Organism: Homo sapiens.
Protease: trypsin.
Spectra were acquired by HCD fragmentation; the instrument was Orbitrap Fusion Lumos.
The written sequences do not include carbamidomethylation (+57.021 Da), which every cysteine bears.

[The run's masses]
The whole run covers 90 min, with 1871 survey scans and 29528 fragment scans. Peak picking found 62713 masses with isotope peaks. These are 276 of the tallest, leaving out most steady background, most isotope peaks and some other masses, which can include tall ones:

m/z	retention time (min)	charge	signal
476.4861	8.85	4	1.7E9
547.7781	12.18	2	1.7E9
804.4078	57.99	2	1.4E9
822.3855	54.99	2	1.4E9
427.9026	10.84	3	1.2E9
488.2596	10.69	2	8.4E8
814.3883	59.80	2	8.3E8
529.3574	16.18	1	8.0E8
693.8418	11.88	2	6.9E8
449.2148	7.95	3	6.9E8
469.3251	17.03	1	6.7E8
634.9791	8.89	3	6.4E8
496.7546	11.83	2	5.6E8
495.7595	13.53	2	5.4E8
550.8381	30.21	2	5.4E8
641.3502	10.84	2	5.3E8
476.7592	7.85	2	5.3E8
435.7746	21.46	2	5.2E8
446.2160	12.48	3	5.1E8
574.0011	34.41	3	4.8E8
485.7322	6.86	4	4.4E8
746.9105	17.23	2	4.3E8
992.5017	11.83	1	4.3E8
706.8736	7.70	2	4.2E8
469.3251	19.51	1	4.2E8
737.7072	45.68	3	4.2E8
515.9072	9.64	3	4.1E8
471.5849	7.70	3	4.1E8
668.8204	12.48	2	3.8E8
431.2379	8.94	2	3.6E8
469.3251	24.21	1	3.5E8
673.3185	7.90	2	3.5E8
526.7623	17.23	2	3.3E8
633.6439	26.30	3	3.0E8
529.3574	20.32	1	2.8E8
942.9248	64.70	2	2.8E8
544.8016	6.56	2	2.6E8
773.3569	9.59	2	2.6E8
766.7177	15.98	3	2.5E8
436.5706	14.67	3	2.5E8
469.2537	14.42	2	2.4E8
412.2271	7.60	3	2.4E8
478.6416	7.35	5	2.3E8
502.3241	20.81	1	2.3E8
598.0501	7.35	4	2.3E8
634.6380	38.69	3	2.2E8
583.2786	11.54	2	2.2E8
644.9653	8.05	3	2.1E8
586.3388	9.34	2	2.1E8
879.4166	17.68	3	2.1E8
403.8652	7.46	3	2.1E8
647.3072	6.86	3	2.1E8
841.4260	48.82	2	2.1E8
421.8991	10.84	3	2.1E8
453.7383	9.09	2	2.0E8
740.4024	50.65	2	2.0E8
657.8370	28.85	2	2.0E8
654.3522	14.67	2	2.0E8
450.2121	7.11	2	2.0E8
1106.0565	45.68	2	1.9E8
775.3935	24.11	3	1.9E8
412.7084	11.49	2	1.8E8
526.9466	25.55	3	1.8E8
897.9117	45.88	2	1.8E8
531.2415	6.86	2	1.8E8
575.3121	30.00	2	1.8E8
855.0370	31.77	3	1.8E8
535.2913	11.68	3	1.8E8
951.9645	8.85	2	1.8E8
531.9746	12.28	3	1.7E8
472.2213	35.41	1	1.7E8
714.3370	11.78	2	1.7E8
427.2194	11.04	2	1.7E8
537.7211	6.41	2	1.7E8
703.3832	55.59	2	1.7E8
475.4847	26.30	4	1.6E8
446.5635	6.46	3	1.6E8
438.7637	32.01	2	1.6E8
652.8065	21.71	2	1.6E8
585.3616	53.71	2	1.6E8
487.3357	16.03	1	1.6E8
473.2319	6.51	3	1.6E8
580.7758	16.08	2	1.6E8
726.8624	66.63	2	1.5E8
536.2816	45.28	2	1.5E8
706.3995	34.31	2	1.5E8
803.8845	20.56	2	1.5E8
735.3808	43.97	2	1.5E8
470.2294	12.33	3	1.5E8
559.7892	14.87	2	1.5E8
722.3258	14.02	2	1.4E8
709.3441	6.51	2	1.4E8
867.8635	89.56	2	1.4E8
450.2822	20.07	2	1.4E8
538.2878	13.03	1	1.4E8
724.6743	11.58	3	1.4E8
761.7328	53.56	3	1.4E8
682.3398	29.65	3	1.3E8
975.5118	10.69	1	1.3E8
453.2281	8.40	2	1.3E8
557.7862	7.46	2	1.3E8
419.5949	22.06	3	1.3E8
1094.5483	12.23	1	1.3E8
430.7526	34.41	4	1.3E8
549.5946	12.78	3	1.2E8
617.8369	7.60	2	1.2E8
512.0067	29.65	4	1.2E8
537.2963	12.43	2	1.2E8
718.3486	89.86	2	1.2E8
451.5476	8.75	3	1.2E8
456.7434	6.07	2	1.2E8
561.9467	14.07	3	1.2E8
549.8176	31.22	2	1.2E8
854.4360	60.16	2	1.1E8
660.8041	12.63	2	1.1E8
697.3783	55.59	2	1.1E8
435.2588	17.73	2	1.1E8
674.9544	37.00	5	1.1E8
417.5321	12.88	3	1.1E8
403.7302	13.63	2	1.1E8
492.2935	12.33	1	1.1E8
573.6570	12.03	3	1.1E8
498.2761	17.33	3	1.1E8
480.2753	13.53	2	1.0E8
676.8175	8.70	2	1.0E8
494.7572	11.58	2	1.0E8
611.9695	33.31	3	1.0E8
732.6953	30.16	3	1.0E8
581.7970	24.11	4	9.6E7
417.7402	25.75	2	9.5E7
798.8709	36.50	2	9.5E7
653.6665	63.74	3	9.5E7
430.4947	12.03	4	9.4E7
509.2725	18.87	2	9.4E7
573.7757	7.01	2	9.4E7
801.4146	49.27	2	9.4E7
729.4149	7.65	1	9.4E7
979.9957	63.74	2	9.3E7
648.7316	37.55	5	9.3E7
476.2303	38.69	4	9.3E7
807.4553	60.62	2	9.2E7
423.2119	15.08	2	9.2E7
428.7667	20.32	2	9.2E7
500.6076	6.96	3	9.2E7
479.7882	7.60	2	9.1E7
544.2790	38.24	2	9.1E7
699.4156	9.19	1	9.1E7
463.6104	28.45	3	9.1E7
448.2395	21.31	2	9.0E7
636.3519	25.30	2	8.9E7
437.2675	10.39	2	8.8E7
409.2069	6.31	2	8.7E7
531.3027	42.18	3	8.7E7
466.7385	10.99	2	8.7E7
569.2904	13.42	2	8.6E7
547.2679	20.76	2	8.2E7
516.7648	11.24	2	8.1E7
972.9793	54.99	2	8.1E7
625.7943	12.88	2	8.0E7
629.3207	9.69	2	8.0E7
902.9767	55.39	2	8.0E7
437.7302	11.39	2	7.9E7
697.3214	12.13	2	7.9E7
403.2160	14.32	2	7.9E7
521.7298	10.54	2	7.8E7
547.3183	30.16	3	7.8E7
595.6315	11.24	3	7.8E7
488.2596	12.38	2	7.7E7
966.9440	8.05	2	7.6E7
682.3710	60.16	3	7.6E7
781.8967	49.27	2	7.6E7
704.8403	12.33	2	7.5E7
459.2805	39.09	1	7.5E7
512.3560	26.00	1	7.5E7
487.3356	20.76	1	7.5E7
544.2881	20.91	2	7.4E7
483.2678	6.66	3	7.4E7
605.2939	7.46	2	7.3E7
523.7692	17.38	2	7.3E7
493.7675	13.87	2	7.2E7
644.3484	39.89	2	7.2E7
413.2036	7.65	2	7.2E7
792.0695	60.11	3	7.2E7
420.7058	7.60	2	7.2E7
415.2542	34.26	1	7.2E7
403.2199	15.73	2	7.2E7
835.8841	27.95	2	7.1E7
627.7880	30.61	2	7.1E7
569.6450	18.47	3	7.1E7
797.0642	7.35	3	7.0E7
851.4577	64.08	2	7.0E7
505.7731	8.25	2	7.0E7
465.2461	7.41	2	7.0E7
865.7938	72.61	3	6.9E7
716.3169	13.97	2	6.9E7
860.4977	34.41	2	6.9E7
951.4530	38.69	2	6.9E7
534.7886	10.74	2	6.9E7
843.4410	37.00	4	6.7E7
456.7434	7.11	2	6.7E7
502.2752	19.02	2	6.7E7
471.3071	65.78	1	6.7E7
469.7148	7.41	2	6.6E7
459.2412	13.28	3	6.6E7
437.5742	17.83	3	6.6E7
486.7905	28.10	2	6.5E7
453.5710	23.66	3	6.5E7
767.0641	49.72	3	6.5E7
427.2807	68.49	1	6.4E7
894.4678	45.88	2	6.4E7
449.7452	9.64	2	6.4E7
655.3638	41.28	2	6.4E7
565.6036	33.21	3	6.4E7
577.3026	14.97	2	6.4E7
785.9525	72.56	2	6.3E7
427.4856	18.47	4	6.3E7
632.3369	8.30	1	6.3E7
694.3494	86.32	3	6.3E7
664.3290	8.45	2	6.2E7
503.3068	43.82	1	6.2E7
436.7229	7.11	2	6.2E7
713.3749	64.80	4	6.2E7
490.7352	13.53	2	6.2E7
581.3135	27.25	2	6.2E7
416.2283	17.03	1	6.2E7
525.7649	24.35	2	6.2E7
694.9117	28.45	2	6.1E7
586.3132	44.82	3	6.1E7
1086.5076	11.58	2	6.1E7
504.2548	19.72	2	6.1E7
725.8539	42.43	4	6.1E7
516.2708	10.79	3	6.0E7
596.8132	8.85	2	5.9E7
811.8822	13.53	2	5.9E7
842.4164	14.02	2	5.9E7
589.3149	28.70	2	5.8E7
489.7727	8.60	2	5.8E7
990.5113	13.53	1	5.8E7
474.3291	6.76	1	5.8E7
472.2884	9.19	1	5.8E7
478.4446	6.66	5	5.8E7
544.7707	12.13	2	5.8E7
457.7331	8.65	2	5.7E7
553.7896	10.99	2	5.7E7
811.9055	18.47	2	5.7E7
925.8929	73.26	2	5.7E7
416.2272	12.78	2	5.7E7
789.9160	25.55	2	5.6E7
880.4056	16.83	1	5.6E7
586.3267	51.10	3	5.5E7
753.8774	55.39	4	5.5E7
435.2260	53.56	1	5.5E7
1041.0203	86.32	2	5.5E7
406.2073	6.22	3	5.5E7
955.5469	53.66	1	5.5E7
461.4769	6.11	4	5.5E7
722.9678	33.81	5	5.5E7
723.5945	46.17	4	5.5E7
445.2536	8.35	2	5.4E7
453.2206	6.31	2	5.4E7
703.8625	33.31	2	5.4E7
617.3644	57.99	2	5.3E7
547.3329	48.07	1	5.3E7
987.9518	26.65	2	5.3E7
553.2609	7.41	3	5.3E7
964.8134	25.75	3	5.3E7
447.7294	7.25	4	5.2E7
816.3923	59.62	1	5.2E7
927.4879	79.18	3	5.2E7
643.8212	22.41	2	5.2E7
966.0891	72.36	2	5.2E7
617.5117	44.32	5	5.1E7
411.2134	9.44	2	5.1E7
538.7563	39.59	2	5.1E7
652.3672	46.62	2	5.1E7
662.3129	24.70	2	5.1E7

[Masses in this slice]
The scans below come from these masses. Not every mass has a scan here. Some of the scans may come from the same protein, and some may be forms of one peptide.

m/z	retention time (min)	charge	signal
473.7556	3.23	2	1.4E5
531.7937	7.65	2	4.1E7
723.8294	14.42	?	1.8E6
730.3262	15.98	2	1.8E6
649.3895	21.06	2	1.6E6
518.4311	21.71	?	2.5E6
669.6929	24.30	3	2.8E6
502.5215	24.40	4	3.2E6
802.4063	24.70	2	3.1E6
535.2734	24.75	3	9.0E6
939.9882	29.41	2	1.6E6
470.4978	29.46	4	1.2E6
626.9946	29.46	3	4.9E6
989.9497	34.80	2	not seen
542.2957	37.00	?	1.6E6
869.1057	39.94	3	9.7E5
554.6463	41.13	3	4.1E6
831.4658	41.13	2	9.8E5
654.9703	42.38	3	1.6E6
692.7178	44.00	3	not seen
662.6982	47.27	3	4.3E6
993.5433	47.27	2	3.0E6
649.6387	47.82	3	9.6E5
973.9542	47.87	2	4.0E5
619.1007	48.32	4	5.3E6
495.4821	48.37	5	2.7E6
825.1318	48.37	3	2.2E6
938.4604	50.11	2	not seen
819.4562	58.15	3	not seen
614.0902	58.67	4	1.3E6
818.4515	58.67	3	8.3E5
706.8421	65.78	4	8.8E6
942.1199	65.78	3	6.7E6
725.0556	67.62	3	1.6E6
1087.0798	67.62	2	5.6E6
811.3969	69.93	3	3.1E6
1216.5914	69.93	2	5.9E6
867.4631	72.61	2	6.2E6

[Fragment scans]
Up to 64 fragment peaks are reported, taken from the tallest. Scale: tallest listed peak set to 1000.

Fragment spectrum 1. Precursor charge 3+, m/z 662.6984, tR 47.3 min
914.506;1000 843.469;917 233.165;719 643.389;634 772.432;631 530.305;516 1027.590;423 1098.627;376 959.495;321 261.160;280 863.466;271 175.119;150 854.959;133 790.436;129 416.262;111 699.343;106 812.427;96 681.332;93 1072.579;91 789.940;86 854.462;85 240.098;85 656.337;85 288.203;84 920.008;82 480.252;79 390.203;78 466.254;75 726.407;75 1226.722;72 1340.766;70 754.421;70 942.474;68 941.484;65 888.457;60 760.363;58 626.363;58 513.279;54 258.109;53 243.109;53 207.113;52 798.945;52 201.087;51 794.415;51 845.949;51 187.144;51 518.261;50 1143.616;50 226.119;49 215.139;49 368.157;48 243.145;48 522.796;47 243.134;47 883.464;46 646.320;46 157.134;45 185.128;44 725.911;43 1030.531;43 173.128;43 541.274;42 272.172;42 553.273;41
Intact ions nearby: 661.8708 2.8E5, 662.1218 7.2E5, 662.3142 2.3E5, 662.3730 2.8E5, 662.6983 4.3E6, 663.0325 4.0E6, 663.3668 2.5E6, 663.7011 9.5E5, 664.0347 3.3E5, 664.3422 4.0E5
Match: FLEQQNKALAAELNQLR
Posterior probability: 99%
Runners-up: none close
Fragment matches: 157.134: internal AL-CO | 175.119: y1 | 185.128: internal AL | 201.087: internal AE | 215.139: internal LE-CO | 233.165: a2 | 240.098: internal EQ-H2O | 243.109: internal QN | 243.134: internal LE | 243.145: internal NK | 258.109: internal EQ | 261.160: b2 | 288.203: y2 | 390.203: b3 | 416.262: y3 | 480.252: b8 2+ | 513.279: y4-NH3 | 518.261: b4 | 530.305: y4 | 626.363: y5-NH3 | 643.389: y5 | 646.320: b5 | 725.911: y13-H2O 2+ | 726.407: y13-NH3 2+ | 754.421: y6-H2O | 760.363: b6 | 772.432: y6 | 789.940: y14-H2O 2+ | 790.436: y14-NH3 2+ | 798.945: y14 2+ | 843.469: y7 | 854.462: y15-H2O 2+ | 854.959: y15-NH3 2+ | 863.466: y15 2+ | 888.457: b7 | 914.506: y8 | 920.008: y16 2+ | 941.484: b8-H2O | 942.474: b8-NH3 | 959.495: b8 | 1027.590: y9 | 1072.579: b9 | 1098.627: y10 | 1143.616: b10 | 1226.722: y11 | 1340.766: y12

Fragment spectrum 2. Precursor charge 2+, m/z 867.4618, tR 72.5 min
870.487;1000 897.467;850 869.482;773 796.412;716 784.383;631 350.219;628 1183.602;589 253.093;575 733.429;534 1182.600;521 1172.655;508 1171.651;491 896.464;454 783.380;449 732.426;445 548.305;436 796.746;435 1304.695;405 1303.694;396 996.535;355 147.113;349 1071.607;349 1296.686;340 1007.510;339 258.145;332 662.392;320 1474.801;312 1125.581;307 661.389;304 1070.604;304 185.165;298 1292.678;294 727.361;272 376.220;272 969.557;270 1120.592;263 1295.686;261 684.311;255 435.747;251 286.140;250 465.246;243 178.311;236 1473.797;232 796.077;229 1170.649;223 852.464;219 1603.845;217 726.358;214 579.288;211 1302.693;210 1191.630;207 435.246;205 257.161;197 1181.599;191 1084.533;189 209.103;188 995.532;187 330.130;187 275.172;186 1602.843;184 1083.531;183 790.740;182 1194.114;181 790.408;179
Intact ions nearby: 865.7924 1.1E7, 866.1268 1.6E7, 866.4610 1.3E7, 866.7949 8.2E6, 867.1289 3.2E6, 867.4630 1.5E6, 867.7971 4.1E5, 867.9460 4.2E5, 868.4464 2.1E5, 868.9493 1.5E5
Match: unknown

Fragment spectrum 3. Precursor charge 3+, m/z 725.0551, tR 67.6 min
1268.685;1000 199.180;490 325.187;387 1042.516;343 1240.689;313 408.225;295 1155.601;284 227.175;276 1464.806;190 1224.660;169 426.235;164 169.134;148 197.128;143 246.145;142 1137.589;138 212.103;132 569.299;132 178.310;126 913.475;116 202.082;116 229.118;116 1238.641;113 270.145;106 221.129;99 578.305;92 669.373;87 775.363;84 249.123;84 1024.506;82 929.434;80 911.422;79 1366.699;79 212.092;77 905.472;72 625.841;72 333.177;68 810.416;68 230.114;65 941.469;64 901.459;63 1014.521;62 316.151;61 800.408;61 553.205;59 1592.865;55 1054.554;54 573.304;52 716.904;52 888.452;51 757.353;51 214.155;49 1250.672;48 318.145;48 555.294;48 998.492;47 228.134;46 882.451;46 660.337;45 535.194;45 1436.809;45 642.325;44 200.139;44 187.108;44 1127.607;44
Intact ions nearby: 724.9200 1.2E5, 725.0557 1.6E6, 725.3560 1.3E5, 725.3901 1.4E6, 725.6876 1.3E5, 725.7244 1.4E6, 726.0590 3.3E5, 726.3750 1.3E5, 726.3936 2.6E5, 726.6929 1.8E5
Match: LLEGEENRITIPVQTFSNL
Posterior probability: 99%
Runners-up: none close
Fragment matches: 169.134: internal PV-CO | 197.128: internal PV | 199.180: a2 | 202.082: internal SN | 212.103: internal QT-H2O | 221.129: internal TF-CO | 227.175: b2 | 228.134: y2-H2O | 229.118: y2-NH3 | 230.114: internal QT | 246.145: y2 | 249.123: internal TF | 316.151: y3-NH3 | 325.187: internal PVQ | 333.177: y3 | 426.235: internal PVQT | 569.299: b10-H2O 2+ | 573.304: internal PVQTF | 578.305: b10 2+ | 625.841: b11-H2O 2+ | 660.337: internal PVQTFS | 888.452: y8-NH3 | 905.472: y8 | 913.475: a8 | 941.469: b8 | 1054.554: b9 | 1127.607: a10 | 1137.589: b10-H2O | 1155.601: b10 | 1240.689: a11 | 1250.672: b11-H2O | 1268.685: b11 | 1436.809: a13 | 1464.806: b13 | 1592.865: b14

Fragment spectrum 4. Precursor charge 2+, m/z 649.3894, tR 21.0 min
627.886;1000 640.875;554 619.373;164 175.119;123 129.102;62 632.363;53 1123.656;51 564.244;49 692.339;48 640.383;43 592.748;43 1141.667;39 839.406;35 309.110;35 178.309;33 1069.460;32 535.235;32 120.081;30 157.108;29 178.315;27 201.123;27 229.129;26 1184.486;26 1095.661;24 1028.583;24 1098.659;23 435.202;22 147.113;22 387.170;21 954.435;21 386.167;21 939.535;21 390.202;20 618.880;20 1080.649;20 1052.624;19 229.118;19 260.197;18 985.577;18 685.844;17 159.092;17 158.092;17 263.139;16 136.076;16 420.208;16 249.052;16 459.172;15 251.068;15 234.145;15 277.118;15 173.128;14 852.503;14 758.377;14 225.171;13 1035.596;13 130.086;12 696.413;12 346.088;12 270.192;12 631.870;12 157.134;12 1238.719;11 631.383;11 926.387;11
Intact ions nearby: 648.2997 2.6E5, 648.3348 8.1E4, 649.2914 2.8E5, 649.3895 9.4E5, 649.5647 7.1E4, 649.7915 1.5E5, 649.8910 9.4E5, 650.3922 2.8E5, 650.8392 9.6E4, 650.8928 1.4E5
Match: RLGPGTR[+0.9840]LSLAR
Posterior probability: 70%
Runners-up: something unlisted (30%)
Fragment matches: 157.108: y1-H2O | 158.092: y1-NH3 | 175.119: y1 | 229.129: y2-NH3 | 270.192: b2 | 640.383: precursor-H2O 2+ | 640.875: precursor-NH3 2+ | 852.503: b8 | 939.535: b9 | 1028.583: y10 | 1035.596: b10-NH3 | 1052.624: b10 | 1095.661: a11 | 1123.656: b11 | 1141.667: y11

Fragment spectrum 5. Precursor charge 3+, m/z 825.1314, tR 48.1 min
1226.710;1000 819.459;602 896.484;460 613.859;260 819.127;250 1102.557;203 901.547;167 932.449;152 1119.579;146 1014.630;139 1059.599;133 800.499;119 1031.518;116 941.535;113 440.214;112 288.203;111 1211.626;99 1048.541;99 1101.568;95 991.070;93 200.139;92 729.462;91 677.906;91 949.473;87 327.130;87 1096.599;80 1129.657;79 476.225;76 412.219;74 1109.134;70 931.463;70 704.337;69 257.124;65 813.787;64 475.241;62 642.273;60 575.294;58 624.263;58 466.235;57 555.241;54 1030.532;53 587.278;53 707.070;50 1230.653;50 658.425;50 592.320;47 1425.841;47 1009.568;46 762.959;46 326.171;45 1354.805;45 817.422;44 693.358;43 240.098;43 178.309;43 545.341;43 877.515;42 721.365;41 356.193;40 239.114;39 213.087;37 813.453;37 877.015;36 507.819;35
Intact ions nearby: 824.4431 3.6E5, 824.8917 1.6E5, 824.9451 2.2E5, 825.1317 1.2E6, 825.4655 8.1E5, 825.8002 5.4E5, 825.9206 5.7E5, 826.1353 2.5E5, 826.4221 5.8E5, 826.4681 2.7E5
Match: QQVHVELDVAKPDLTAALKEIR
Posterior probability: 99%
Runners-up: none close
Fragment matches: 200.139: internal AK | 213.087: internal PD | 239.114: b2-H2O | 240.098: b2-NH3 | 257.124: b2 | 288.203: y2 | 326.171: internal PDL | 356.193: b3 | 412.219: internal AKPD | 466.235: b8-H2O 2+ | 475.241: b8 2+ | 476.225: b4-NH3 | 507.819: y9 2+ | 545.341: y4 | 575.294: b5-NH3 | 592.320: b5 | 613.859: y11 2+ | 658.425: y5 | 677.906: y12 2+ | 704.337: b6-NH3 | 721.365: b6 | 729.462: y6 | 762.959: y14 2+ | 800.499: y7 | 817.422: b7-NH3 | 819.127: precursor-H2O 3+ | 819.459: precursor-NH3 3+ | 877.015: y16 2+ | 877.515: y16 2+ 13C | 901.547: y8 | 931.463: b8-H2O | 932.449: b8-NH3 | 941.535: y17 2+ | 949.473: b8 | 991.070: y18 2+ | 1014.630: y9 | 1030.532: b9-H2O | 1031.518: b9-NH3 | 1048.541: b9 | 1059.599: y19 2+ | 1101.568: b10-H2O | 1102.557: b10-NH3 | 1109.134: y20 2+ | 1119.579: b10 | 1129.657: y10 | 1226.710: y11 | 1230.653: b11-NH3 | 1354.805: y12 | 1425.841: y13

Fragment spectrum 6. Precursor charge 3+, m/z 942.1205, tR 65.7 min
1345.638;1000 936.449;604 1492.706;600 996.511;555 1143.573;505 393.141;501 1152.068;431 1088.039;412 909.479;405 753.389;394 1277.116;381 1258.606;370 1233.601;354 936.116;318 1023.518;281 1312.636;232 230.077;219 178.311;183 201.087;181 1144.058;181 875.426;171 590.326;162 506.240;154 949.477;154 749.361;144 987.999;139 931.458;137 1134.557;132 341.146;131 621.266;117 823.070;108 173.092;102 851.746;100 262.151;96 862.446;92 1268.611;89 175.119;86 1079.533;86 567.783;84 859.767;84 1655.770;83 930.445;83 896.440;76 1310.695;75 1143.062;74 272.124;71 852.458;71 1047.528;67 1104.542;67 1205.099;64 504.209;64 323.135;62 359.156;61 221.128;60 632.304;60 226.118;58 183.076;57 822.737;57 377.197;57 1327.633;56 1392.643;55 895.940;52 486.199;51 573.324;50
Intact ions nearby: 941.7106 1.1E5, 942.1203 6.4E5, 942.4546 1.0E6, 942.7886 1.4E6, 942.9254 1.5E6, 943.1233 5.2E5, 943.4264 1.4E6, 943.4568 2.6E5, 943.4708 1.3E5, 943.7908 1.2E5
Match: EAASYQEALARLEEEGQSLKDEMAR
Posterior probability: 99%
Runners-up: none close
Fragment matches: 173.092: a2 | 175.119: y1 | 183.076: b2-H2O | 201.087: b2 | 272.124: b3 | 341.146: b4-H2O | 359.156: b4 | 377.197: y3 | 504.209: b5-H2O | 506.240: y4 | 567.783: y10 2+ | 621.266: y5 | 632.304: y11 2+ | 749.361: y6 | 851.746: y22 3+ | 862.446: y7 | 875.426: y23 3+ | 895.940: y15 2+ | 896.440: y15 2+ 13C | 931.458: y16 2+ | 936.116: precursor-H2O 3+ | 936.449: precursor-NH3 3+ | 949.477: y8 | 987.999: y17 2+ | 1023.518: y18 2+ | 1079.533: y19-NH3 2+ | 1088.039: y19 2+ | 1134.557: y10 | 1143.062: y20-H2O 2+ | 1152.068: y20 2+ | 1233.601: y21 2+ | 1268.611: y22-NH3 2+ | 1277.116: y22 2+ | 1312.636: y23 2+ | 1392.643: y12

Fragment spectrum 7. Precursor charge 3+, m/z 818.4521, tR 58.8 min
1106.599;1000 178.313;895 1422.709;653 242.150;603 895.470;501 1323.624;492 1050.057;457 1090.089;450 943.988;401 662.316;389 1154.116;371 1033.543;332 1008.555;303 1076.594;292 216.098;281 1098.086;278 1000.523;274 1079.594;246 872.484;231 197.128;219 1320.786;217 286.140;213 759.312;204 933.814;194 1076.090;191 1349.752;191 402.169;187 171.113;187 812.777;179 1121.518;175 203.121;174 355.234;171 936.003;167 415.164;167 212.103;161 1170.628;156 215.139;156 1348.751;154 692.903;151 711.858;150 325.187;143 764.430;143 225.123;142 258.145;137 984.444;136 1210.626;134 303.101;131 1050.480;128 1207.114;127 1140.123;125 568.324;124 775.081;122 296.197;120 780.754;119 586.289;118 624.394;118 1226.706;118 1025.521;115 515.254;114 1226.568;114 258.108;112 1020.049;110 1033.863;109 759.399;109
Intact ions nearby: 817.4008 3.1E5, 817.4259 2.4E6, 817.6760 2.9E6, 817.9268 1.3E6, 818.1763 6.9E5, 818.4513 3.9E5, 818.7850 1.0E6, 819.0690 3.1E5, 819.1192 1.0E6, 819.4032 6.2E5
Match: IQLVEEELDRAQERLATALQK
Posterior probability: 90%
Runners-up: none close
Fragment matches: 225.123: b2-NH3 | 242.150: b2 | 258.145: y2-NH3 | 355.234: b3 | 692.903: y12 2+ | 780.754: y20 3+ | 812.777: precursor-NH3 3+ | 936.003: y16 2+ | 1000.523: y17 2+ | 1033.543: b18 2+ | 1050.057: y18 2+ | 1090.089: b19 2+ | 1098.086: y19-NH3 2+ | 1106.599: y19 2+ | 1154.116: b20 2+ | 1170.628: y20 2+

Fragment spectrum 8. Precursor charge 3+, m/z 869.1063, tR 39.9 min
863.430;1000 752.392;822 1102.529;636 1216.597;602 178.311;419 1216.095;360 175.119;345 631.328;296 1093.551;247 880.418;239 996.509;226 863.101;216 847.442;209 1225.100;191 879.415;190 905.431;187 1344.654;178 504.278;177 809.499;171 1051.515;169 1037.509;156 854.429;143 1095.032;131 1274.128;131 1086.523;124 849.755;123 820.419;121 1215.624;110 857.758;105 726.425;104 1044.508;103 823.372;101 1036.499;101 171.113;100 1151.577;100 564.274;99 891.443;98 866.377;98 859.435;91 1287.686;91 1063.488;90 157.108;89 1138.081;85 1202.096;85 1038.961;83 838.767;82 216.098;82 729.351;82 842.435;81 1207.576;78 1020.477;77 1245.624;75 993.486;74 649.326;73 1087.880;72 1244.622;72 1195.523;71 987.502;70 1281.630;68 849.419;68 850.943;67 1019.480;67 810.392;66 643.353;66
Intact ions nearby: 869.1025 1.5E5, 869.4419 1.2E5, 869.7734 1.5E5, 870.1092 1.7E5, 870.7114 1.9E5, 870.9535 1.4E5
Match: RQLQSLTCDLESLRGTNESLER
Posterior probability: 99%
Runners-up: none close
Fragment matches: 157.108: y1-H2O | 175.119: y1 | 216.098: internal QS | 504.278: y4 | 631.328: y11 2+ | 726.425: b6 | 729.351: y6-H2O | 752.392: y13 2+ | 842.435: b14-NH3 2+ | 850.943: b14 2+ | 863.101: precursor-H2O 3+ | 863.430: precursor-NH3 3+ | 905.431: y8 | 987.502: b8 | 1044.508: y9-NH3 | 1051.515: b18 2+ | 1086.523: b19-NH3 2+ | 1095.032: b19 2+ | 1102.529: b9 | 1151.577: b20 2+ | 1207.576: b21-NH3 2+ | 1215.624: b10 | 1216.095: b21 2+ | 1216.597: y21-NH3 2+ | 1225.100: y21 2+ | 1244.622: y11-NH3 | 1245.624: y11-NH3 13C | 1344.654: b11

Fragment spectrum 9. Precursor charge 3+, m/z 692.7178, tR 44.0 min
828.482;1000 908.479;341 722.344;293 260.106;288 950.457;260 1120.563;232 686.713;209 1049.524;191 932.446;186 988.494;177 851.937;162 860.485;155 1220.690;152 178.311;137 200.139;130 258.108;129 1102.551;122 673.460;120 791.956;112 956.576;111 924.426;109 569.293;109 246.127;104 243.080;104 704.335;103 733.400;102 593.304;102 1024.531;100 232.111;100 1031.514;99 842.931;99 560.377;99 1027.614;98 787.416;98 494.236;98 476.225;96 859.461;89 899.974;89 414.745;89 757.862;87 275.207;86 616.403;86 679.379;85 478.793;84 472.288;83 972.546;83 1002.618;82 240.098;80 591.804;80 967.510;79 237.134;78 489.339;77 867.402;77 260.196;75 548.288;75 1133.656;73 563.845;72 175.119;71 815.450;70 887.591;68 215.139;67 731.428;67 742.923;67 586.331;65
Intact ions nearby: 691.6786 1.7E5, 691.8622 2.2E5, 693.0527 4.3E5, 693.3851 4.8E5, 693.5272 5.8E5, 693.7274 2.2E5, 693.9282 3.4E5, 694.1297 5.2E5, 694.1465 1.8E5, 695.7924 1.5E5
Match: Q[+0.9840]QVHVELDVAKPDLTAALK
Posterior probability: 95%
Runners-up: none close
Fragment matches: 200.139: internal AK | 215.139: internal LT | 237.134: internal VH | 240.098: b2-H2O | 258.108: b2 | 260.196: y2 | 414.745: y8 2+ | 476.225: b4-H2O | 478.793: y9 2+ | 494.236: b4 | 563.845: y11 2+ | 569.293: internal PDLTAA | 593.304: b5 | 616.403: y6 | 686.713: precursor-H2O 3+ | 704.335: b6-H2O | 722.344: b6 | 731.428: y7 | 787.416: b14 2+ | 791.956: y15 2+ | 828.482: y8 | 860.485: y16 2+ | 899.974: b17-H2O 2+ | 932.446: b8-H2O | 950.457: b8 | 956.576: y9 | 1027.614: y10 | 1031.514: b9-H2O | 1049.524: b9 | 1102.551: b10-H2O | 1120.563: b10

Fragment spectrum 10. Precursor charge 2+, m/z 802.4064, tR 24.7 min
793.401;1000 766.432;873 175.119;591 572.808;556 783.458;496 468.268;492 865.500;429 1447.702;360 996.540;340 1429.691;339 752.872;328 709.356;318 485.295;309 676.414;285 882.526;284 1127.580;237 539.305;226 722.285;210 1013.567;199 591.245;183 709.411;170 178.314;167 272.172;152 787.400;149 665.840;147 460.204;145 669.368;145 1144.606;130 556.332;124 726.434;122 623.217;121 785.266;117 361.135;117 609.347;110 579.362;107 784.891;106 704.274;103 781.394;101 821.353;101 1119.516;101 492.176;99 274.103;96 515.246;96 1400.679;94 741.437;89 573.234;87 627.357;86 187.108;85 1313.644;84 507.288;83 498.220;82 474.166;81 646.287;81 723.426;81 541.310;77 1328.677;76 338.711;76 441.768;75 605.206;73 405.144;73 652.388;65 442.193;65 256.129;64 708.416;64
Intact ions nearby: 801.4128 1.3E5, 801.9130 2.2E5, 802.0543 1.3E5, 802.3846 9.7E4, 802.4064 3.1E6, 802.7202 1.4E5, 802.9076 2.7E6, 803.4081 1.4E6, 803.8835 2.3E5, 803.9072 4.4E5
Match: VSSGEMMVGGLAPGRR
Posterior probability: 99%
Runners-up: none close
Fragment matches: 175.119: y1 | 187.108: b2 | 256.129: b3-H2O | 274.103: internal SGE | 361.135: internal SSGE | 405.144: internal SGEM | 441.768: y9 2+ | 442.193: b5-H2O | 460.204: b5 | 468.268: y4-NH3 | 485.295: y4 | 507.288: y10 2+ | 539.305: y5-NH3 | 556.332: y5 | 572.808: y11 2+ | 573.234: b6-H2O | 591.245: b6 | 652.388: y6-NH3 | 665.840: y13 2+ | 704.274: b7-H2O | 709.356: y14 2+ | 709.411: y7-NH3 | 722.285: b7 | 726.434: y7 | 752.872: y15 2+ | 766.432: y8-NH3 | 783.458: y8 | 793.401: precursor-H2O 2+ | 821.353: b8 | 865.500: y9-NH3 | 882.526: y9 | 996.540: y10-NH3 | 1013.567: y10 | 1119.516: b12 | 1127.580: y11-NH3 | 1144.606: y11 | 1313.644: y13-NH3 | 1400.679: y14-NH3 | 1429.691: b15

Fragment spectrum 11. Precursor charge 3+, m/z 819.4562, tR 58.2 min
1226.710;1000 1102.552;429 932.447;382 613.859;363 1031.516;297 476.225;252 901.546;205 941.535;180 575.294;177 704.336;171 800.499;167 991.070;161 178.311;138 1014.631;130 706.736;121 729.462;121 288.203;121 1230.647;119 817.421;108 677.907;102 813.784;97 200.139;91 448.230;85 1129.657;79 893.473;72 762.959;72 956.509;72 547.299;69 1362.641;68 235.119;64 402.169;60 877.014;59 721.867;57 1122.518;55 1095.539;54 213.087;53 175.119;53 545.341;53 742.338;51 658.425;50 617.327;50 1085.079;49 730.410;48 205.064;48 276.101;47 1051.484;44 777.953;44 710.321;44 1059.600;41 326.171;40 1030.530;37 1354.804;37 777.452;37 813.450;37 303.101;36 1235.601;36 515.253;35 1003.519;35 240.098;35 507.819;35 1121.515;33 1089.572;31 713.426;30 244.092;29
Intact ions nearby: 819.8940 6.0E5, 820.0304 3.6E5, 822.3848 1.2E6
Relative to scan 5, this peptide measures about 17.03 Da lighter. Shared peaks include that scan's y11 2+, y12, y12 2+, y14 2+, y16 2+, y17 2+, y18 2+ and y19 2+. Moved by the same mass: that scan's b2 to 240.098, b5 to 575.294, b6 to 704.336, b8 to 932.447, b9 to 1031.516.
Match: [-17.0265]-QQVHVELDVAKPDLTAALKEIR
Posterior probability: 99%
Runners-up: none close
Fragment matches: 175.119: y1 | 200.139: internal AK | 213.087: internal PD | 240.098: b2 | 288.203: y2 | 326.171: internal PDL | 448.230: a4 | 476.225: b4 | 507.819: y9 2+ | 545.341: y4 | 547.299: a5 | 575.294: b5 | 613.859: y11 2+ | 658.425: y5 | 677.907: y12 2+ | 704.336: b6 | 706.736: y19 3+ | 713.426: y13 2+ | 721.867: b13 2+ | 729.462: y6 | 762.959: y14 2+ | 800.499: y7 | 813.450: precursor-H2O 3+ | 813.784: precursor-NH3 3+ | 817.421: b7 | 877.014: y16 2+ | 901.546: y8 | 932.447: b8 | 941.535: y17 2+ | 956.509: b18 2+ | 991.070: y18 2+ | 1003.519: a9 | 1014.631: y9 | 1031.516: b9 | 1059.600: y19 2+ | 1085.079: b20 2+ | 1102.552: b10 | 1129.657: y10 | 1226.710: y11 | 1230.647: b11 | 1354.804: y12

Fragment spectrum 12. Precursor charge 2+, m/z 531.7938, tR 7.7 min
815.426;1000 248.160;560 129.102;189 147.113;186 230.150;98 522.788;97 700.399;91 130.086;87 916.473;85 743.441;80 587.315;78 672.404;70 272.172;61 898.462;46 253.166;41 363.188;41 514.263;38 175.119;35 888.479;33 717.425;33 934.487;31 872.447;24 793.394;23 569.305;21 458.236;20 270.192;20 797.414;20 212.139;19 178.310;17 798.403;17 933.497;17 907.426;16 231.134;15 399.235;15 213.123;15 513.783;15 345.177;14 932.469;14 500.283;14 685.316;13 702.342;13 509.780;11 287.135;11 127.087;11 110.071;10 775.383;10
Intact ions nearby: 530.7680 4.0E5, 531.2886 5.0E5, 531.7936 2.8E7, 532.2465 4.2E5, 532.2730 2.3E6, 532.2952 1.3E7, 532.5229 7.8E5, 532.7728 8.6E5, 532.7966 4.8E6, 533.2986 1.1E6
Match: IRETSLDTK
Posterior probability: 99%
Runners-up: none close
Fragment matches: 129.102: y1-H2O | 130.086: y1-NH3 | 147.113: y1 | 230.150: y2-H2O | 231.134: y2-NH3 | 248.160: y2 | 253.166: b2-NH3 | 270.192: b2 | 345.177: y3-H2O | 363.188: y3 | 399.235: b3 | 500.283: b4 | 522.788: precursor-H2O 2+ | 569.305: b5-H2O | 587.315: b5 | 672.404: a6 | 700.399: b6 | 775.383: y7-H2O | 793.394: y7 | 797.414: b7-H2O | 798.403: b7-NH3 | 815.426: b7 | 888.479: a8 | 898.462: b8-H2O | 916.473: b8 | 932.469: y8-NH3

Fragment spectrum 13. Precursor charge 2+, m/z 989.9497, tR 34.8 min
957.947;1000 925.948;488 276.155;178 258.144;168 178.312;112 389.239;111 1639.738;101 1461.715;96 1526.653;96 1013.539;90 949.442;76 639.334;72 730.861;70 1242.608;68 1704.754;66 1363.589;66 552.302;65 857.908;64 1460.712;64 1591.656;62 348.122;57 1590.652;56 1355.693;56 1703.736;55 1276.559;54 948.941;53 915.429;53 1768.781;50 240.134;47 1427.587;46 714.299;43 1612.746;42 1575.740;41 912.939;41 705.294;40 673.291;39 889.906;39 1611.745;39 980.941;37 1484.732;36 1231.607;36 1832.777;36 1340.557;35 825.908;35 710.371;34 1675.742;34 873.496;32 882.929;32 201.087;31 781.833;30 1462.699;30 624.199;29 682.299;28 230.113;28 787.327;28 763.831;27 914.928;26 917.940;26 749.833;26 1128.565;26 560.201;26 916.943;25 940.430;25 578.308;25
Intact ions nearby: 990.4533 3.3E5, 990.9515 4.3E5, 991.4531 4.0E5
Match: AEM[+15.9949]M[+15.9949]ELNDRFASYIEK
Posterior probability: 99%
Runners-up: none close
Fragment matches: 201.087: b2 | 258.144: y2-H2O | 276.155: y2 | 348.122: b3 | 389.239: y3 | 552.302: y4 | 560.201: b5-CH4SO | 624.199: b5 | 639.334: y5 | 705.294: b12-H2O 2+ | 710.371: y6 | 714.299: b12 2+ | 787.327: b7-CH4SO | 857.908: y14-CH4SO 2+ | 889.906: y14 2+ | 957.947: precursor-CH4SO 2+ | 980.941: precursor-H2O 2+ | 1013.539: y8 | 1128.565: y9 | 1242.608: y10 | 1276.559: b11-CH4SO | 1340.557: b11 | 1355.693: y11 | 1363.589: b12-CH4SO | 1427.587: b12 | 1484.732: y12 | 1526.653: b13-CH4SO | 1590.652: b13 | 1591.656: b13 13C | 1639.738: b14-CH4SO | 1675.742: a14 | 1703.736: b14 | 1768.781: b15-CH4SO | 1832.777: b15

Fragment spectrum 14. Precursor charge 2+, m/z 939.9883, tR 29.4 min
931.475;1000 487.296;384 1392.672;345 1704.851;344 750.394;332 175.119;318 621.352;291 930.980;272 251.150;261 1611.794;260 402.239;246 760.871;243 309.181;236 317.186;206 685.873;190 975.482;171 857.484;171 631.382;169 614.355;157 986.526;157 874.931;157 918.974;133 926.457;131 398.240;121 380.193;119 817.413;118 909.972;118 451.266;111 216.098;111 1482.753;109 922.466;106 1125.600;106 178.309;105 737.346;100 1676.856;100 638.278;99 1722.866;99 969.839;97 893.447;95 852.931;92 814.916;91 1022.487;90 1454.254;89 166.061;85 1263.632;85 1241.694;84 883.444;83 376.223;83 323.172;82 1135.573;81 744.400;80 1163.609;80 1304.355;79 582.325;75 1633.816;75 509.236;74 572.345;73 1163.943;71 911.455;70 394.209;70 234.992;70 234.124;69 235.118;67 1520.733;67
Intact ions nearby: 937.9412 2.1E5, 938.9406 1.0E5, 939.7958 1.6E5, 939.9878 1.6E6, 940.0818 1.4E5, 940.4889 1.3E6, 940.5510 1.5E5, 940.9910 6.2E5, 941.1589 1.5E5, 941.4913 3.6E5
Match: IHEEEVRELQEQLAR
Posterior probability: 99%
Runners-up: none close
Fragment matches: 175.119: y1 | 251.150: b2 | 380.193: b3 | 487.296: y4 | 509.236: b4 | 621.352: y10 2+ | 638.278: b5 | 685.873: y11 2+ | 737.346: b6 | 744.400: y6 | 750.394: y12 2+ | 760.871: b12 2+ | 814.916: y13 2+ | 817.413: b13 2+ | 852.931: b14 2+ | 857.484: y7 | 874.931: y14-NH3 2+ | 883.444: y14 2+ | 893.447: b7 | 930.980: precursor-H2O 2+ | 931.475: precursor-NH3 2+ | 986.526: y8 | 1022.487: b8 | 1125.600: y9-NH3 | 1135.573: b9 | 1241.694: y10 | 1263.632: b10 | 1392.672: b11 | 1482.753: y12-NH3 | 1520.733: b12 | 1611.794: y13-NH3 | 1633.816: b13 | 1676.856: a14 | 1704.851: b14

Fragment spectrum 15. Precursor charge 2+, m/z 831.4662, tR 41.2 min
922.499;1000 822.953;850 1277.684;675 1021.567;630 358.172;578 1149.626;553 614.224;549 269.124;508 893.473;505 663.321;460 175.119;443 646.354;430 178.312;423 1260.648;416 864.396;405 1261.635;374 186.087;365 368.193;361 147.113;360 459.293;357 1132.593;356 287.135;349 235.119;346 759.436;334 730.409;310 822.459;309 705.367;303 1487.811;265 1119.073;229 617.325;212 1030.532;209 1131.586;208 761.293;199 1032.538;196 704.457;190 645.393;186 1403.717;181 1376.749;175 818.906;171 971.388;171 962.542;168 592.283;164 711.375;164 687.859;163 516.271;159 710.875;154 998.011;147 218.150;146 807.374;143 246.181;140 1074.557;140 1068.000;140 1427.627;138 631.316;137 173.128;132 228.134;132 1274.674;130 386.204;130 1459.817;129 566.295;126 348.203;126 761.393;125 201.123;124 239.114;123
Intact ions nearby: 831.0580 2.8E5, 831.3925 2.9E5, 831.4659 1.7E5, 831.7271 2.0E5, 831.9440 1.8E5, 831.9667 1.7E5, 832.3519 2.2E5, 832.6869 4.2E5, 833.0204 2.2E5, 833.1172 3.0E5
Match: KIESLEEEIRFLR
Posterior probability: 99%
Runners-up: none close
Fragment matches: 175.119: y1 | 646.354: y10 2+ | 704.457: y5 | 710.875: y11 2+ | 711.375: y11 2+ 13C | 822.459: precursor-H2O 2+ | 822.953: precursor-NH3 2+ | 962.542: y7 | 1074.557: y8-NH3 | 1274.674: y10-NH3 | 1403.717: y11-NH3 | 1459.817: a12 | 1487.811: b12

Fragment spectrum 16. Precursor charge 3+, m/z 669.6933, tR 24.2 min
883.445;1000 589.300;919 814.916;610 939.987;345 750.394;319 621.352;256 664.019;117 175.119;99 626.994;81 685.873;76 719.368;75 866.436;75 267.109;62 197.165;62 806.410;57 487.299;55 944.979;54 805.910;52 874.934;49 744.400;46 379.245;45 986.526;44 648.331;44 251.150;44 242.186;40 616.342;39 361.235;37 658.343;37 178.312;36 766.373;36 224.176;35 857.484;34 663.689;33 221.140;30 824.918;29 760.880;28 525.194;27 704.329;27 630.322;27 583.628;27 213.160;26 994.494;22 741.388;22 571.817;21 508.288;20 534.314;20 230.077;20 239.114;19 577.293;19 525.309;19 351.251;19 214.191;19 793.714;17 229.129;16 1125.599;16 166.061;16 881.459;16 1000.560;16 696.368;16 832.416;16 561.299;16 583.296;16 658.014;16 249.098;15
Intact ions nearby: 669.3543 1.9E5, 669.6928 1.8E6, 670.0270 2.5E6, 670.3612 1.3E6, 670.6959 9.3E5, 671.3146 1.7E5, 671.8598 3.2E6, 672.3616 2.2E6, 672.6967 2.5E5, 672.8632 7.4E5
Against scan 14, this peptide measures about 128.10 Da heavier. Shared peaks include scan 14's y6, y7, y8, y10 2+, y11 2+, y12 2+, y13 2+ and y14 2+. Shifted by that mass, divided by the ion's charge: scan 14's b2 to 379.245 (b3 here), b3 to 508.288 (b4 here), b5 to 766.373 (b6 here), b12 2+ to 824.918 (b13 2+ here), b13 2+ to 881.459 (b14 2+ here).
Match: KIHEEEVRELQEQLAR
Posterior probability: 99%
Runners-up: none close
Fragment matches: 175.119: y1 | 214.191: a2 | 224.176: b2-H2O | 229.129: y2-NH3 | 239.114: internal HE-CO | 242.186: b2 | 249.098: internal HE-H2O | 251.150: internal IH | 267.109: internal HE | 351.251: a3 | 361.235: b3-H2O | 379.245: b3 | 487.299: y4 | 508.288: b4 | 525.194: internal HEEE | 571.817: y9 2+ | 589.300: y14 3+ | 616.342: y5 | 621.352: y10 2+ | 626.994: y15 3+ | 663.689: precursor-H2O 3+ | 664.019: precursor-NH3 3+ | 685.873: y11 2+ | 696.368: b11 2+ | 741.388: y12-H2O 2+ | 744.400: y6 | 750.394: y12 2+ | 766.373: b6 | 805.910: y13-H2O 2+ | 806.410: y13-NH3 2+ | 814.916: y13 2+ | 824.918: b13 2+ | 857.484: y7 | 874.934: y14-NH3 2+ | 881.459: b14 2+ | 883.445: y14 2+ | 939.987: y15 2+ | 986.526: y8 | 1125.599: y9-NH3

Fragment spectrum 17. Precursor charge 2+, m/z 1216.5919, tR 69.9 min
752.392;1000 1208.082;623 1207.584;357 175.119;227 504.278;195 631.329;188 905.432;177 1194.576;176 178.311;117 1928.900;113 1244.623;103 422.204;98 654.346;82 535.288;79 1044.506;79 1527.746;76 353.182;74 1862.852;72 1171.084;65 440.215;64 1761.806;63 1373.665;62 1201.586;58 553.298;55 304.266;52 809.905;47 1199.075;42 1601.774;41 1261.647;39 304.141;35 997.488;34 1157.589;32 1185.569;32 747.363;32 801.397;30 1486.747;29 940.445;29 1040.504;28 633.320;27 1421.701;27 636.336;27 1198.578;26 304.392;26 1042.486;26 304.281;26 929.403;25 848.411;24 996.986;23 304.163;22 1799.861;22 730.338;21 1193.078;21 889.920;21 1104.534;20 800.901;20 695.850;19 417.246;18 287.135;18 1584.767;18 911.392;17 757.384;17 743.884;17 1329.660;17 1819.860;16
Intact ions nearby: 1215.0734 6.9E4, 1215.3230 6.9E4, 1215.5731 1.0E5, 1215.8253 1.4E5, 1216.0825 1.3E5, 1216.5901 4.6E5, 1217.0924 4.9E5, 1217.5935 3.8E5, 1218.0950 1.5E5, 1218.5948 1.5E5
Against scan 8, this peptide measures about 173.13 Da lighter. Recurring here: that scan's y1, y4, y8, y11 2+ and y13 2+. Moved by the same mass: scan 8's b6 to 553.298 (b5 here), b9 to 929.403 (b8 here), b10 to 1042.486 (b9 here).
Match: [-17.0265]-QLQSLTCDLESLRGTNESLER
Posterior probability: 99%
Runners-up: none close
Fragment matches: 175.119: y1 | 287.135: y2-NH3 | 304.163: y2 | 353.182: b3 | 417.246: y3 | 422.204: b4-H2O | 440.215: b4 | 504.278: y4 | 535.288: b5-H2O | 553.298: b5 | 631.329: y11 2+ | 633.320: y5 | 636.336: b6-H2O | 654.346: b6 | 695.850: y12 2+ | 730.338: y6-NH3 | 743.884: y13-NH3 2+ | 747.363: y6 | 752.392: y13 2+ | 800.901: y14-H2O 2+ | 801.397: y14-NH3 2+ | 809.905: y14 2+ | 848.411: y7 | 889.920: y15 2+ | 905.432: y8 | 911.392: b8-H2O | 929.403: b8 | 940.445: y16 2+ | 996.986: y17 2+ | 997.488: y17 2+ 13C | 1040.504: y18 2+ | 1042.486: b9 | 1044.506: y9-NH3 | 1104.534: y19 2+ | 1157.589: y10-NH3 | 1207.584: precursor-H2O 2+ | 1208.082: precursor-NH3 2+ | 1244.623: y11-NH3 | 1261.647: y11 | 1373.665: y12-NH3 | 1486.747: y13-NH3 | 1527.746: b13 | 1584.767: b14 | 1601.774: y14-NH3 | 1761.806: y15-NH3 | 1799.861: b16 | 1862.852: y16-NH3 | 1928.900: b17

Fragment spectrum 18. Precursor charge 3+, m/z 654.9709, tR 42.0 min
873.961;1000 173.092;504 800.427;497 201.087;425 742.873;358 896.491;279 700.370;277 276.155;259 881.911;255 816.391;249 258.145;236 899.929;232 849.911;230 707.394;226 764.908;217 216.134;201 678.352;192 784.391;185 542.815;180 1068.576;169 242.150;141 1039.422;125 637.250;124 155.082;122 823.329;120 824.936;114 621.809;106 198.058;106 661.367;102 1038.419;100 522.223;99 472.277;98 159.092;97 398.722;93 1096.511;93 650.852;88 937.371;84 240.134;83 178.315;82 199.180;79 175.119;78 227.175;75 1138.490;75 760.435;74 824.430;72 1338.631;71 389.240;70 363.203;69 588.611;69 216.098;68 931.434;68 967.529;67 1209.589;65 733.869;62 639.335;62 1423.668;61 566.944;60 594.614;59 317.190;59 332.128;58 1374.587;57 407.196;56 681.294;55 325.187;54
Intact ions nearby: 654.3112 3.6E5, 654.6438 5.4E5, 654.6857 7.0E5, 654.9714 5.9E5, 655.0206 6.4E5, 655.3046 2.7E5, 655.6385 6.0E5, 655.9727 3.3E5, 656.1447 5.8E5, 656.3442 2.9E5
Against scan 13, this peptide measures about 15.99 Da lighter. Shared peaks include scan 13's b2, y2, y3 and y5. Moved by the same mass, divided by the ion's charge: that scan's b3 to 332.128, y14 2+ to 881.911.
Match: AEMM[+15.9949]ELNDRFASYIEK
Posterior probability: 99%
Runners-up: none close
Fragment matches: 173.092: a2 | 201.087: b2 | 258.145: y2-H2O | 276.155: y2 | 332.128: b3 | 389.240: y3 | 621.809: y10 2+ | 639.335: y5 | 678.352: y11 2+ | 733.869: y12-H2O 2+ | 742.873: y12 2+ | 784.391: y13-CH4SO 2+ | 816.391: y13 2+ | 849.911: y14-CH4SO 2+ | 881.911: y14 2+

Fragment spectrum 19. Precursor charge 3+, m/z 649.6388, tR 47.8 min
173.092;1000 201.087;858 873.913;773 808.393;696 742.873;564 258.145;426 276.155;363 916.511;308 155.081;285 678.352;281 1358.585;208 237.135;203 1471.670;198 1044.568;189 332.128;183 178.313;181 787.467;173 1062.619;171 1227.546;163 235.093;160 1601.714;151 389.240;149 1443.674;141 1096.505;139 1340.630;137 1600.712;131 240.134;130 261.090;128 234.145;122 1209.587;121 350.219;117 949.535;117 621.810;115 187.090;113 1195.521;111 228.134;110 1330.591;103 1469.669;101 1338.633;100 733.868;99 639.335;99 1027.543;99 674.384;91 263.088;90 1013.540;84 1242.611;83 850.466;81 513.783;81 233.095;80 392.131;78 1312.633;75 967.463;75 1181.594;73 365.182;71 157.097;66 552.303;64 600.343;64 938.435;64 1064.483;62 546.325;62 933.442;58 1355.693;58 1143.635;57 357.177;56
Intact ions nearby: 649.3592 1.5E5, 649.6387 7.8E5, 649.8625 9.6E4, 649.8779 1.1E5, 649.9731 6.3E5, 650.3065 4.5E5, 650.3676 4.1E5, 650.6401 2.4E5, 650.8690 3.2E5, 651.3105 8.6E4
Compared with scan 18, the neutral mass is about 16.00 Da lighter. Recurring here: that scan's b2, b3, y2, y3, y5, y10 2+, y11 2+ and y12 2+. Shifted by that mass, divided by the ion's charge: that scan's y13 2+ to 808.393, y14 2+ to 873.913.
Match: AEMMELNDRFASYIEK
Posterior probability: 99%
Runners-up: none close
Fragment matches: 173.092: a2 | 201.087: b2 | 228.134: internal LN | 233.095: internal EM-CO | 235.093: internal MM-CO | 258.145: y2-H2O | 261.090: internal EM | 263.088: internal MM | 276.155: y2 | 332.128: b3 | 357.177: internal ELN | 389.240: y3 | 392.131: internal EMM | 552.303: y4 | 621.810: y10 2+ | 639.335: y5 | 678.352: y11 2+ | 733.868: y12-H2O 2+ | 742.873: y12 2+ | 808.393: y13 2+ | 873.913: y14 2+ | 938.435: y15 2+ | 1013.540: y8 | 1242.611: y10 | 1355.693: y11
Looks chimeric with: VHLVGIDIFTGK, charge 2, m/z 649.88; its peaks: 237.135: b2 | 350.219: b3 | 850.466: y8 | 949.535: y9 | 1062.619: y10

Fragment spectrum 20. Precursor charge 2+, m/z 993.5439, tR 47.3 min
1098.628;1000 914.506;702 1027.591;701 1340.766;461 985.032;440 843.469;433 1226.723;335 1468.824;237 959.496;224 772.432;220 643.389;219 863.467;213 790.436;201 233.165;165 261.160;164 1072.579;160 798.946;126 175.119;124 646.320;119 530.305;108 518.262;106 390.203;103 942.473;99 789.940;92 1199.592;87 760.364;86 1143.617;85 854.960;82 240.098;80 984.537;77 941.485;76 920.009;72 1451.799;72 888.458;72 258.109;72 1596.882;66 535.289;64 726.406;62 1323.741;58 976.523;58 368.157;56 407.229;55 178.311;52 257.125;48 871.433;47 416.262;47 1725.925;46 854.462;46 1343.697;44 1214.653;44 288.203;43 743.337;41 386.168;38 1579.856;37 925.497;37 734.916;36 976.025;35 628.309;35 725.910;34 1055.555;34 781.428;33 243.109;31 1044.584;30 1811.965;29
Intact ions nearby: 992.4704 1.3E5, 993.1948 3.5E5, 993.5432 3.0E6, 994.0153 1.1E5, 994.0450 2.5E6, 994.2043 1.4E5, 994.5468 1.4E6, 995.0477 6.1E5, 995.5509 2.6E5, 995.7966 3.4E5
The same neutral mass as scan 1, at another charge and at about the same time. Recurring here: that scan's y8, y9, y10, y11, y12, y14 2+, y15 2+ and y16 2+.
Match: FLEQQNKALAAELNQLR
Posterior probability: 99%
Runners-up: none close
Fragment matches: 175.119: y1 | 233.165: a2 | 240.098: internal EQ-H2O | 243.109: internal QN | 257.125: internal QQ | 258.109: internal EQ | 261.160: b2 | 288.203: y2 | 368.157: internal EQQ-H2O | 386.168: internal EQQ | 390.203: b3 | 416.262: y3 | 518.262: b4 | 530.305: y4 | 628.309: b5-H2O | 643.389: y5 | 646.320: b5 | 725.910: y13-H2O 2+ | 726.406: y13-NH3 2+ | 734.916: y13 2+ | 743.337: b6-NH3 | 760.364: b6 | 772.432: y6 | 789.940: y14-H2O 2+ | 790.436: y14-NH3 2+ | 798.946: y14 2+ | 843.469: y7 | 854.462: y15-H2O 2+ | 854.960: y15-NH3 2+ | 863.467: y15 2+ | 871.433: b7-NH3 | 888.458: b7 | 914.506: y8 | 920.009: y16 2+ | 941.485: b8-H2O | 942.473: b8-NH3 | 959.496: b8 | 984.537: precursor-H2O 2+ | 985.032: precursor-NH3 2+ | 1027.591: y9 | 1044.584: a9 | 1055.555: b9-NH3 | 1072.579: b9 | 1098.628: y10 | 1143.617: b10 | 1214.653: b11 | 1226.723: y11 | 1323.741: y12-NH3 | 1340.766: y12 | 1343.697: b12 | 1451.799: y13-NH3 | 1468.824: y13 | 1579.856: y14-NH3 | 1596.882: y14 | 1725.925: y15 | 1811.965: b16

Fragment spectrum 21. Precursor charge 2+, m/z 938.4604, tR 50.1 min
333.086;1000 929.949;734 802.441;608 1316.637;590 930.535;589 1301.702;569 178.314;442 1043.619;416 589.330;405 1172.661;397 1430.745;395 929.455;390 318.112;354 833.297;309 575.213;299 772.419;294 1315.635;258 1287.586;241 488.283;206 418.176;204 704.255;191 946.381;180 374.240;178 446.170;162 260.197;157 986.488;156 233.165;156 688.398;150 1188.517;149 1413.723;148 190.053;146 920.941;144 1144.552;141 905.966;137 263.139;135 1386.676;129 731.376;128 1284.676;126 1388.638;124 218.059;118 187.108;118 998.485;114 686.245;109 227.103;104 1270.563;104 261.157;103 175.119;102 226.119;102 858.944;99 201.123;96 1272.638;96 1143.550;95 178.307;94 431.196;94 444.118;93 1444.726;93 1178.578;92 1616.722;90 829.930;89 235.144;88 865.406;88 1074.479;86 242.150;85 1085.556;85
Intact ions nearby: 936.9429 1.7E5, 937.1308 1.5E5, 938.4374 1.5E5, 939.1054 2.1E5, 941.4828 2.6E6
Match: CGDLEEELKNVTNNLK
Posterior probability: 99%
Runners-up: none close
Fragment matches: 201.123: internal VT | 218.059: b2 | 260.197: y2 | 333.086: b3 | 374.240: y3 | 418.176: a4 | 446.170: b4 | 488.283: y4 | 575.213: b5 | 589.330: y5 | 686.245: b6-H2O | 688.398: y6 | 704.255: b6 | 772.419: y13 2+ | 802.441: y7 | 829.930: y14 2+ | 833.297: b7 | 865.406: b15 2+ | 929.455: precursor-H2O 2+ | 929.949: precursor-NH3 2+ | 930.535: y8 | 946.381: b8 | 1043.619: y9 | 1074.479: b9 | 1172.661: y10 | 1188.517: b10 | 1270.563: b11-NH3 | 1284.676: y11-NH3 | 1287.586: b11 | 1301.702: y11 | 1388.638: b12 | 1413.723: y12-NH3 | 1430.745: y12 | 1616.722: b14

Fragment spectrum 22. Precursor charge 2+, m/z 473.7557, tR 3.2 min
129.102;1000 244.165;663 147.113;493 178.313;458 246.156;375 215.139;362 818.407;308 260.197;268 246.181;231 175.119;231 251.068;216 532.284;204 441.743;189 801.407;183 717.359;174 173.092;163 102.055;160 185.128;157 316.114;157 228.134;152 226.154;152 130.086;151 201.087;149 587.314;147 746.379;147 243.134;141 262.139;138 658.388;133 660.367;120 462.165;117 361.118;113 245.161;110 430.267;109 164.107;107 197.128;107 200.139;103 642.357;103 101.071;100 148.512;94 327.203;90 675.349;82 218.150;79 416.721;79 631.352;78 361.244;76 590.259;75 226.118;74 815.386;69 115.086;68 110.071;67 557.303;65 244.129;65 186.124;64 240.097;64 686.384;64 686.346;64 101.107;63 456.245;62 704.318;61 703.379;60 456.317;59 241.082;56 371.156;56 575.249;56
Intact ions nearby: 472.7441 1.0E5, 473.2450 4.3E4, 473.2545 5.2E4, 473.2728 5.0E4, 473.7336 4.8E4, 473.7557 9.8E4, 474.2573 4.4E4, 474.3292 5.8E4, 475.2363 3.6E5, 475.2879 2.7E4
Match: KTAECIPK
Posterior probability: 99%
Runners-up: none close
Fragment matches: 101.107: a1 | 102.055: E immonium | 129.102: y1-H2O | 130.086: y1-NH3 | 147.113: y1 | 226.154: y2-H2O | 244.165: y2 | 590.259: b5 | 717.359: y6 | 818.407: y7

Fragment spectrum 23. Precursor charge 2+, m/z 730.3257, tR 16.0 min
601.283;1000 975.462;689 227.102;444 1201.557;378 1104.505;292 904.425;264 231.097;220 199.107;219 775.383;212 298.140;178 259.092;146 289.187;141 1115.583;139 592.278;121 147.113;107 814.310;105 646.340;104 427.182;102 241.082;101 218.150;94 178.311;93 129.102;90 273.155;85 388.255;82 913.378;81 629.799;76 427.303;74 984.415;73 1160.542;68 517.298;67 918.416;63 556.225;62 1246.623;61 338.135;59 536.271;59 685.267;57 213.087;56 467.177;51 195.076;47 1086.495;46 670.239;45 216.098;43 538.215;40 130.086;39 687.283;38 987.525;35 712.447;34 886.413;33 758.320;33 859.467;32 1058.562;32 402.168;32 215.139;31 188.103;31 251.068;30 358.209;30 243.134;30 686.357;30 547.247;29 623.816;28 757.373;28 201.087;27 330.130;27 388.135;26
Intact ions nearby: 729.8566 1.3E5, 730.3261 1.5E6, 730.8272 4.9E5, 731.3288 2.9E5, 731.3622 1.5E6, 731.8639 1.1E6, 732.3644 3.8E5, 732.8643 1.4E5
Match: no reliable match

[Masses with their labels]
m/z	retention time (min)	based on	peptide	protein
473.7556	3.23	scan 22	KTAECIPK	PPP1R1A
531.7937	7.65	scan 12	IRETSLDTK	GFAP
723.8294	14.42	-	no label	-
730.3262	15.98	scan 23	no label	-
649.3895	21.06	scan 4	RLGPGTR[+0.9840]LSLAR (uncertain)	GFAP, if the peptide is right
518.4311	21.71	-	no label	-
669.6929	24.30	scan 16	KIHEEEVRELQEQLAR	GFAP
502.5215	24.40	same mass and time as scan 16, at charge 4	KIHEEEVRELQEQLAR	GFAP
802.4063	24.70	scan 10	VSSGEMMVGGLAPGRR	GFAP
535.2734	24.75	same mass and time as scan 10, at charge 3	VSSGEMMVGGLAPGRR	GFAP
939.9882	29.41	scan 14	IHEEEVRELQEQLAR	GFAP
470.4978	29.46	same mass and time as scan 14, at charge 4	IHEEEVRELQEQLAR	GFAP
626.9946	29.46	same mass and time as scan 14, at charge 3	IHEEEVRELQEQLAR	GFAP
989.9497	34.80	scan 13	AEM[+15.9949]M[+15.9949]ELNDRFASYIEK	GFAP
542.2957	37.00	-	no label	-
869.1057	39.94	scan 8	RQLQSLTCDLESLRGTNESLER	GFAP
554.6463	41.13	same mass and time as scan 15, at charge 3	KIESLEEEIRFLR	GFAP
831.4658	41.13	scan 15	KIESLEEEIRFLR	GFAP
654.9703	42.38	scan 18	AEMM[+15.9949]ELNDRFASYIEK	GFAP
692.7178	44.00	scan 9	Q[+0.9840]QVHVELDVAKPDLTAALK	GFAP
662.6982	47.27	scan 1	FLEQQNKALAAELNQLR	GFAP
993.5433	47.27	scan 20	FLEQQNKALAAELNQLR	GFAP
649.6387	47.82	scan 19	AEMMELNDRFASYIEK	GFAP
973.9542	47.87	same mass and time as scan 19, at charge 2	AEMMELNDRFASYIEK	GFAP
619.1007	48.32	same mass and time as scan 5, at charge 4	QQVHVELDVAKPDLTAALKEIR	GFAP
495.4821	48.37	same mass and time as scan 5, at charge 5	QQVHVELDVAKPDLTAALKEIR	GFAP
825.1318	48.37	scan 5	QQVHVELDVAKPDLTAALKEIR	GFAP
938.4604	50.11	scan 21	CGDLEEELKNVTNNLK	TPM4
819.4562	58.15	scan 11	[-17.0265]-QQVHVELDVAKPDLTAALKEIR	GFAP
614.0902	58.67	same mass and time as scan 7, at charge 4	IQLVEEELDRAQERLATALQK	TPM4 (or a close relative)
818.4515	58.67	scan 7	IQLVEEELDRAQERLATALQK	TPM4 (or a close relative)
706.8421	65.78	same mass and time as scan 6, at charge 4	EAASYQEALARLEEEGQSLKDEMAR	GFAP
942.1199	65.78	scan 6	EAASYQEALARLEEEGQSLKDEMAR	GFAP
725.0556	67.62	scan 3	LLEGEENRITIPVQTFSNL	GFAP
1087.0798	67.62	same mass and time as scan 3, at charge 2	LLEGEENRITIPVQTFSNL	GFAP
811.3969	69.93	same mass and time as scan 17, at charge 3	[-17.0265]-QLQSLTCDLESLRGTNESLER	GFAP
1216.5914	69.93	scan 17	[-17.0265]-QLQSLTCDLESLRGTNESLER	GFAP
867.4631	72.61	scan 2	no label	-

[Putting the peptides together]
- Scans 1, 3, 5, 6, 8, 9, 10, 11, 12, 13, 14, 15, 16, 17, 18, 19 and 20: 13 peptides of Glial fibrillary acidic protein (GFAP, P14136). These scans cover residues 15-30, 71-86, 89-105, 189-239, 287-308, 320-344, 369-387 and 389-397 of its 432 residues. Scan 4 may belong here too.
- Scans 7 and 21: 2 peptides of Tropomyosin alpha-4 chain (TPM4, P67936). These scans cover residues 56-76 and 154-169 of its 248 residues. 1 of the peptides could also come from a close relative.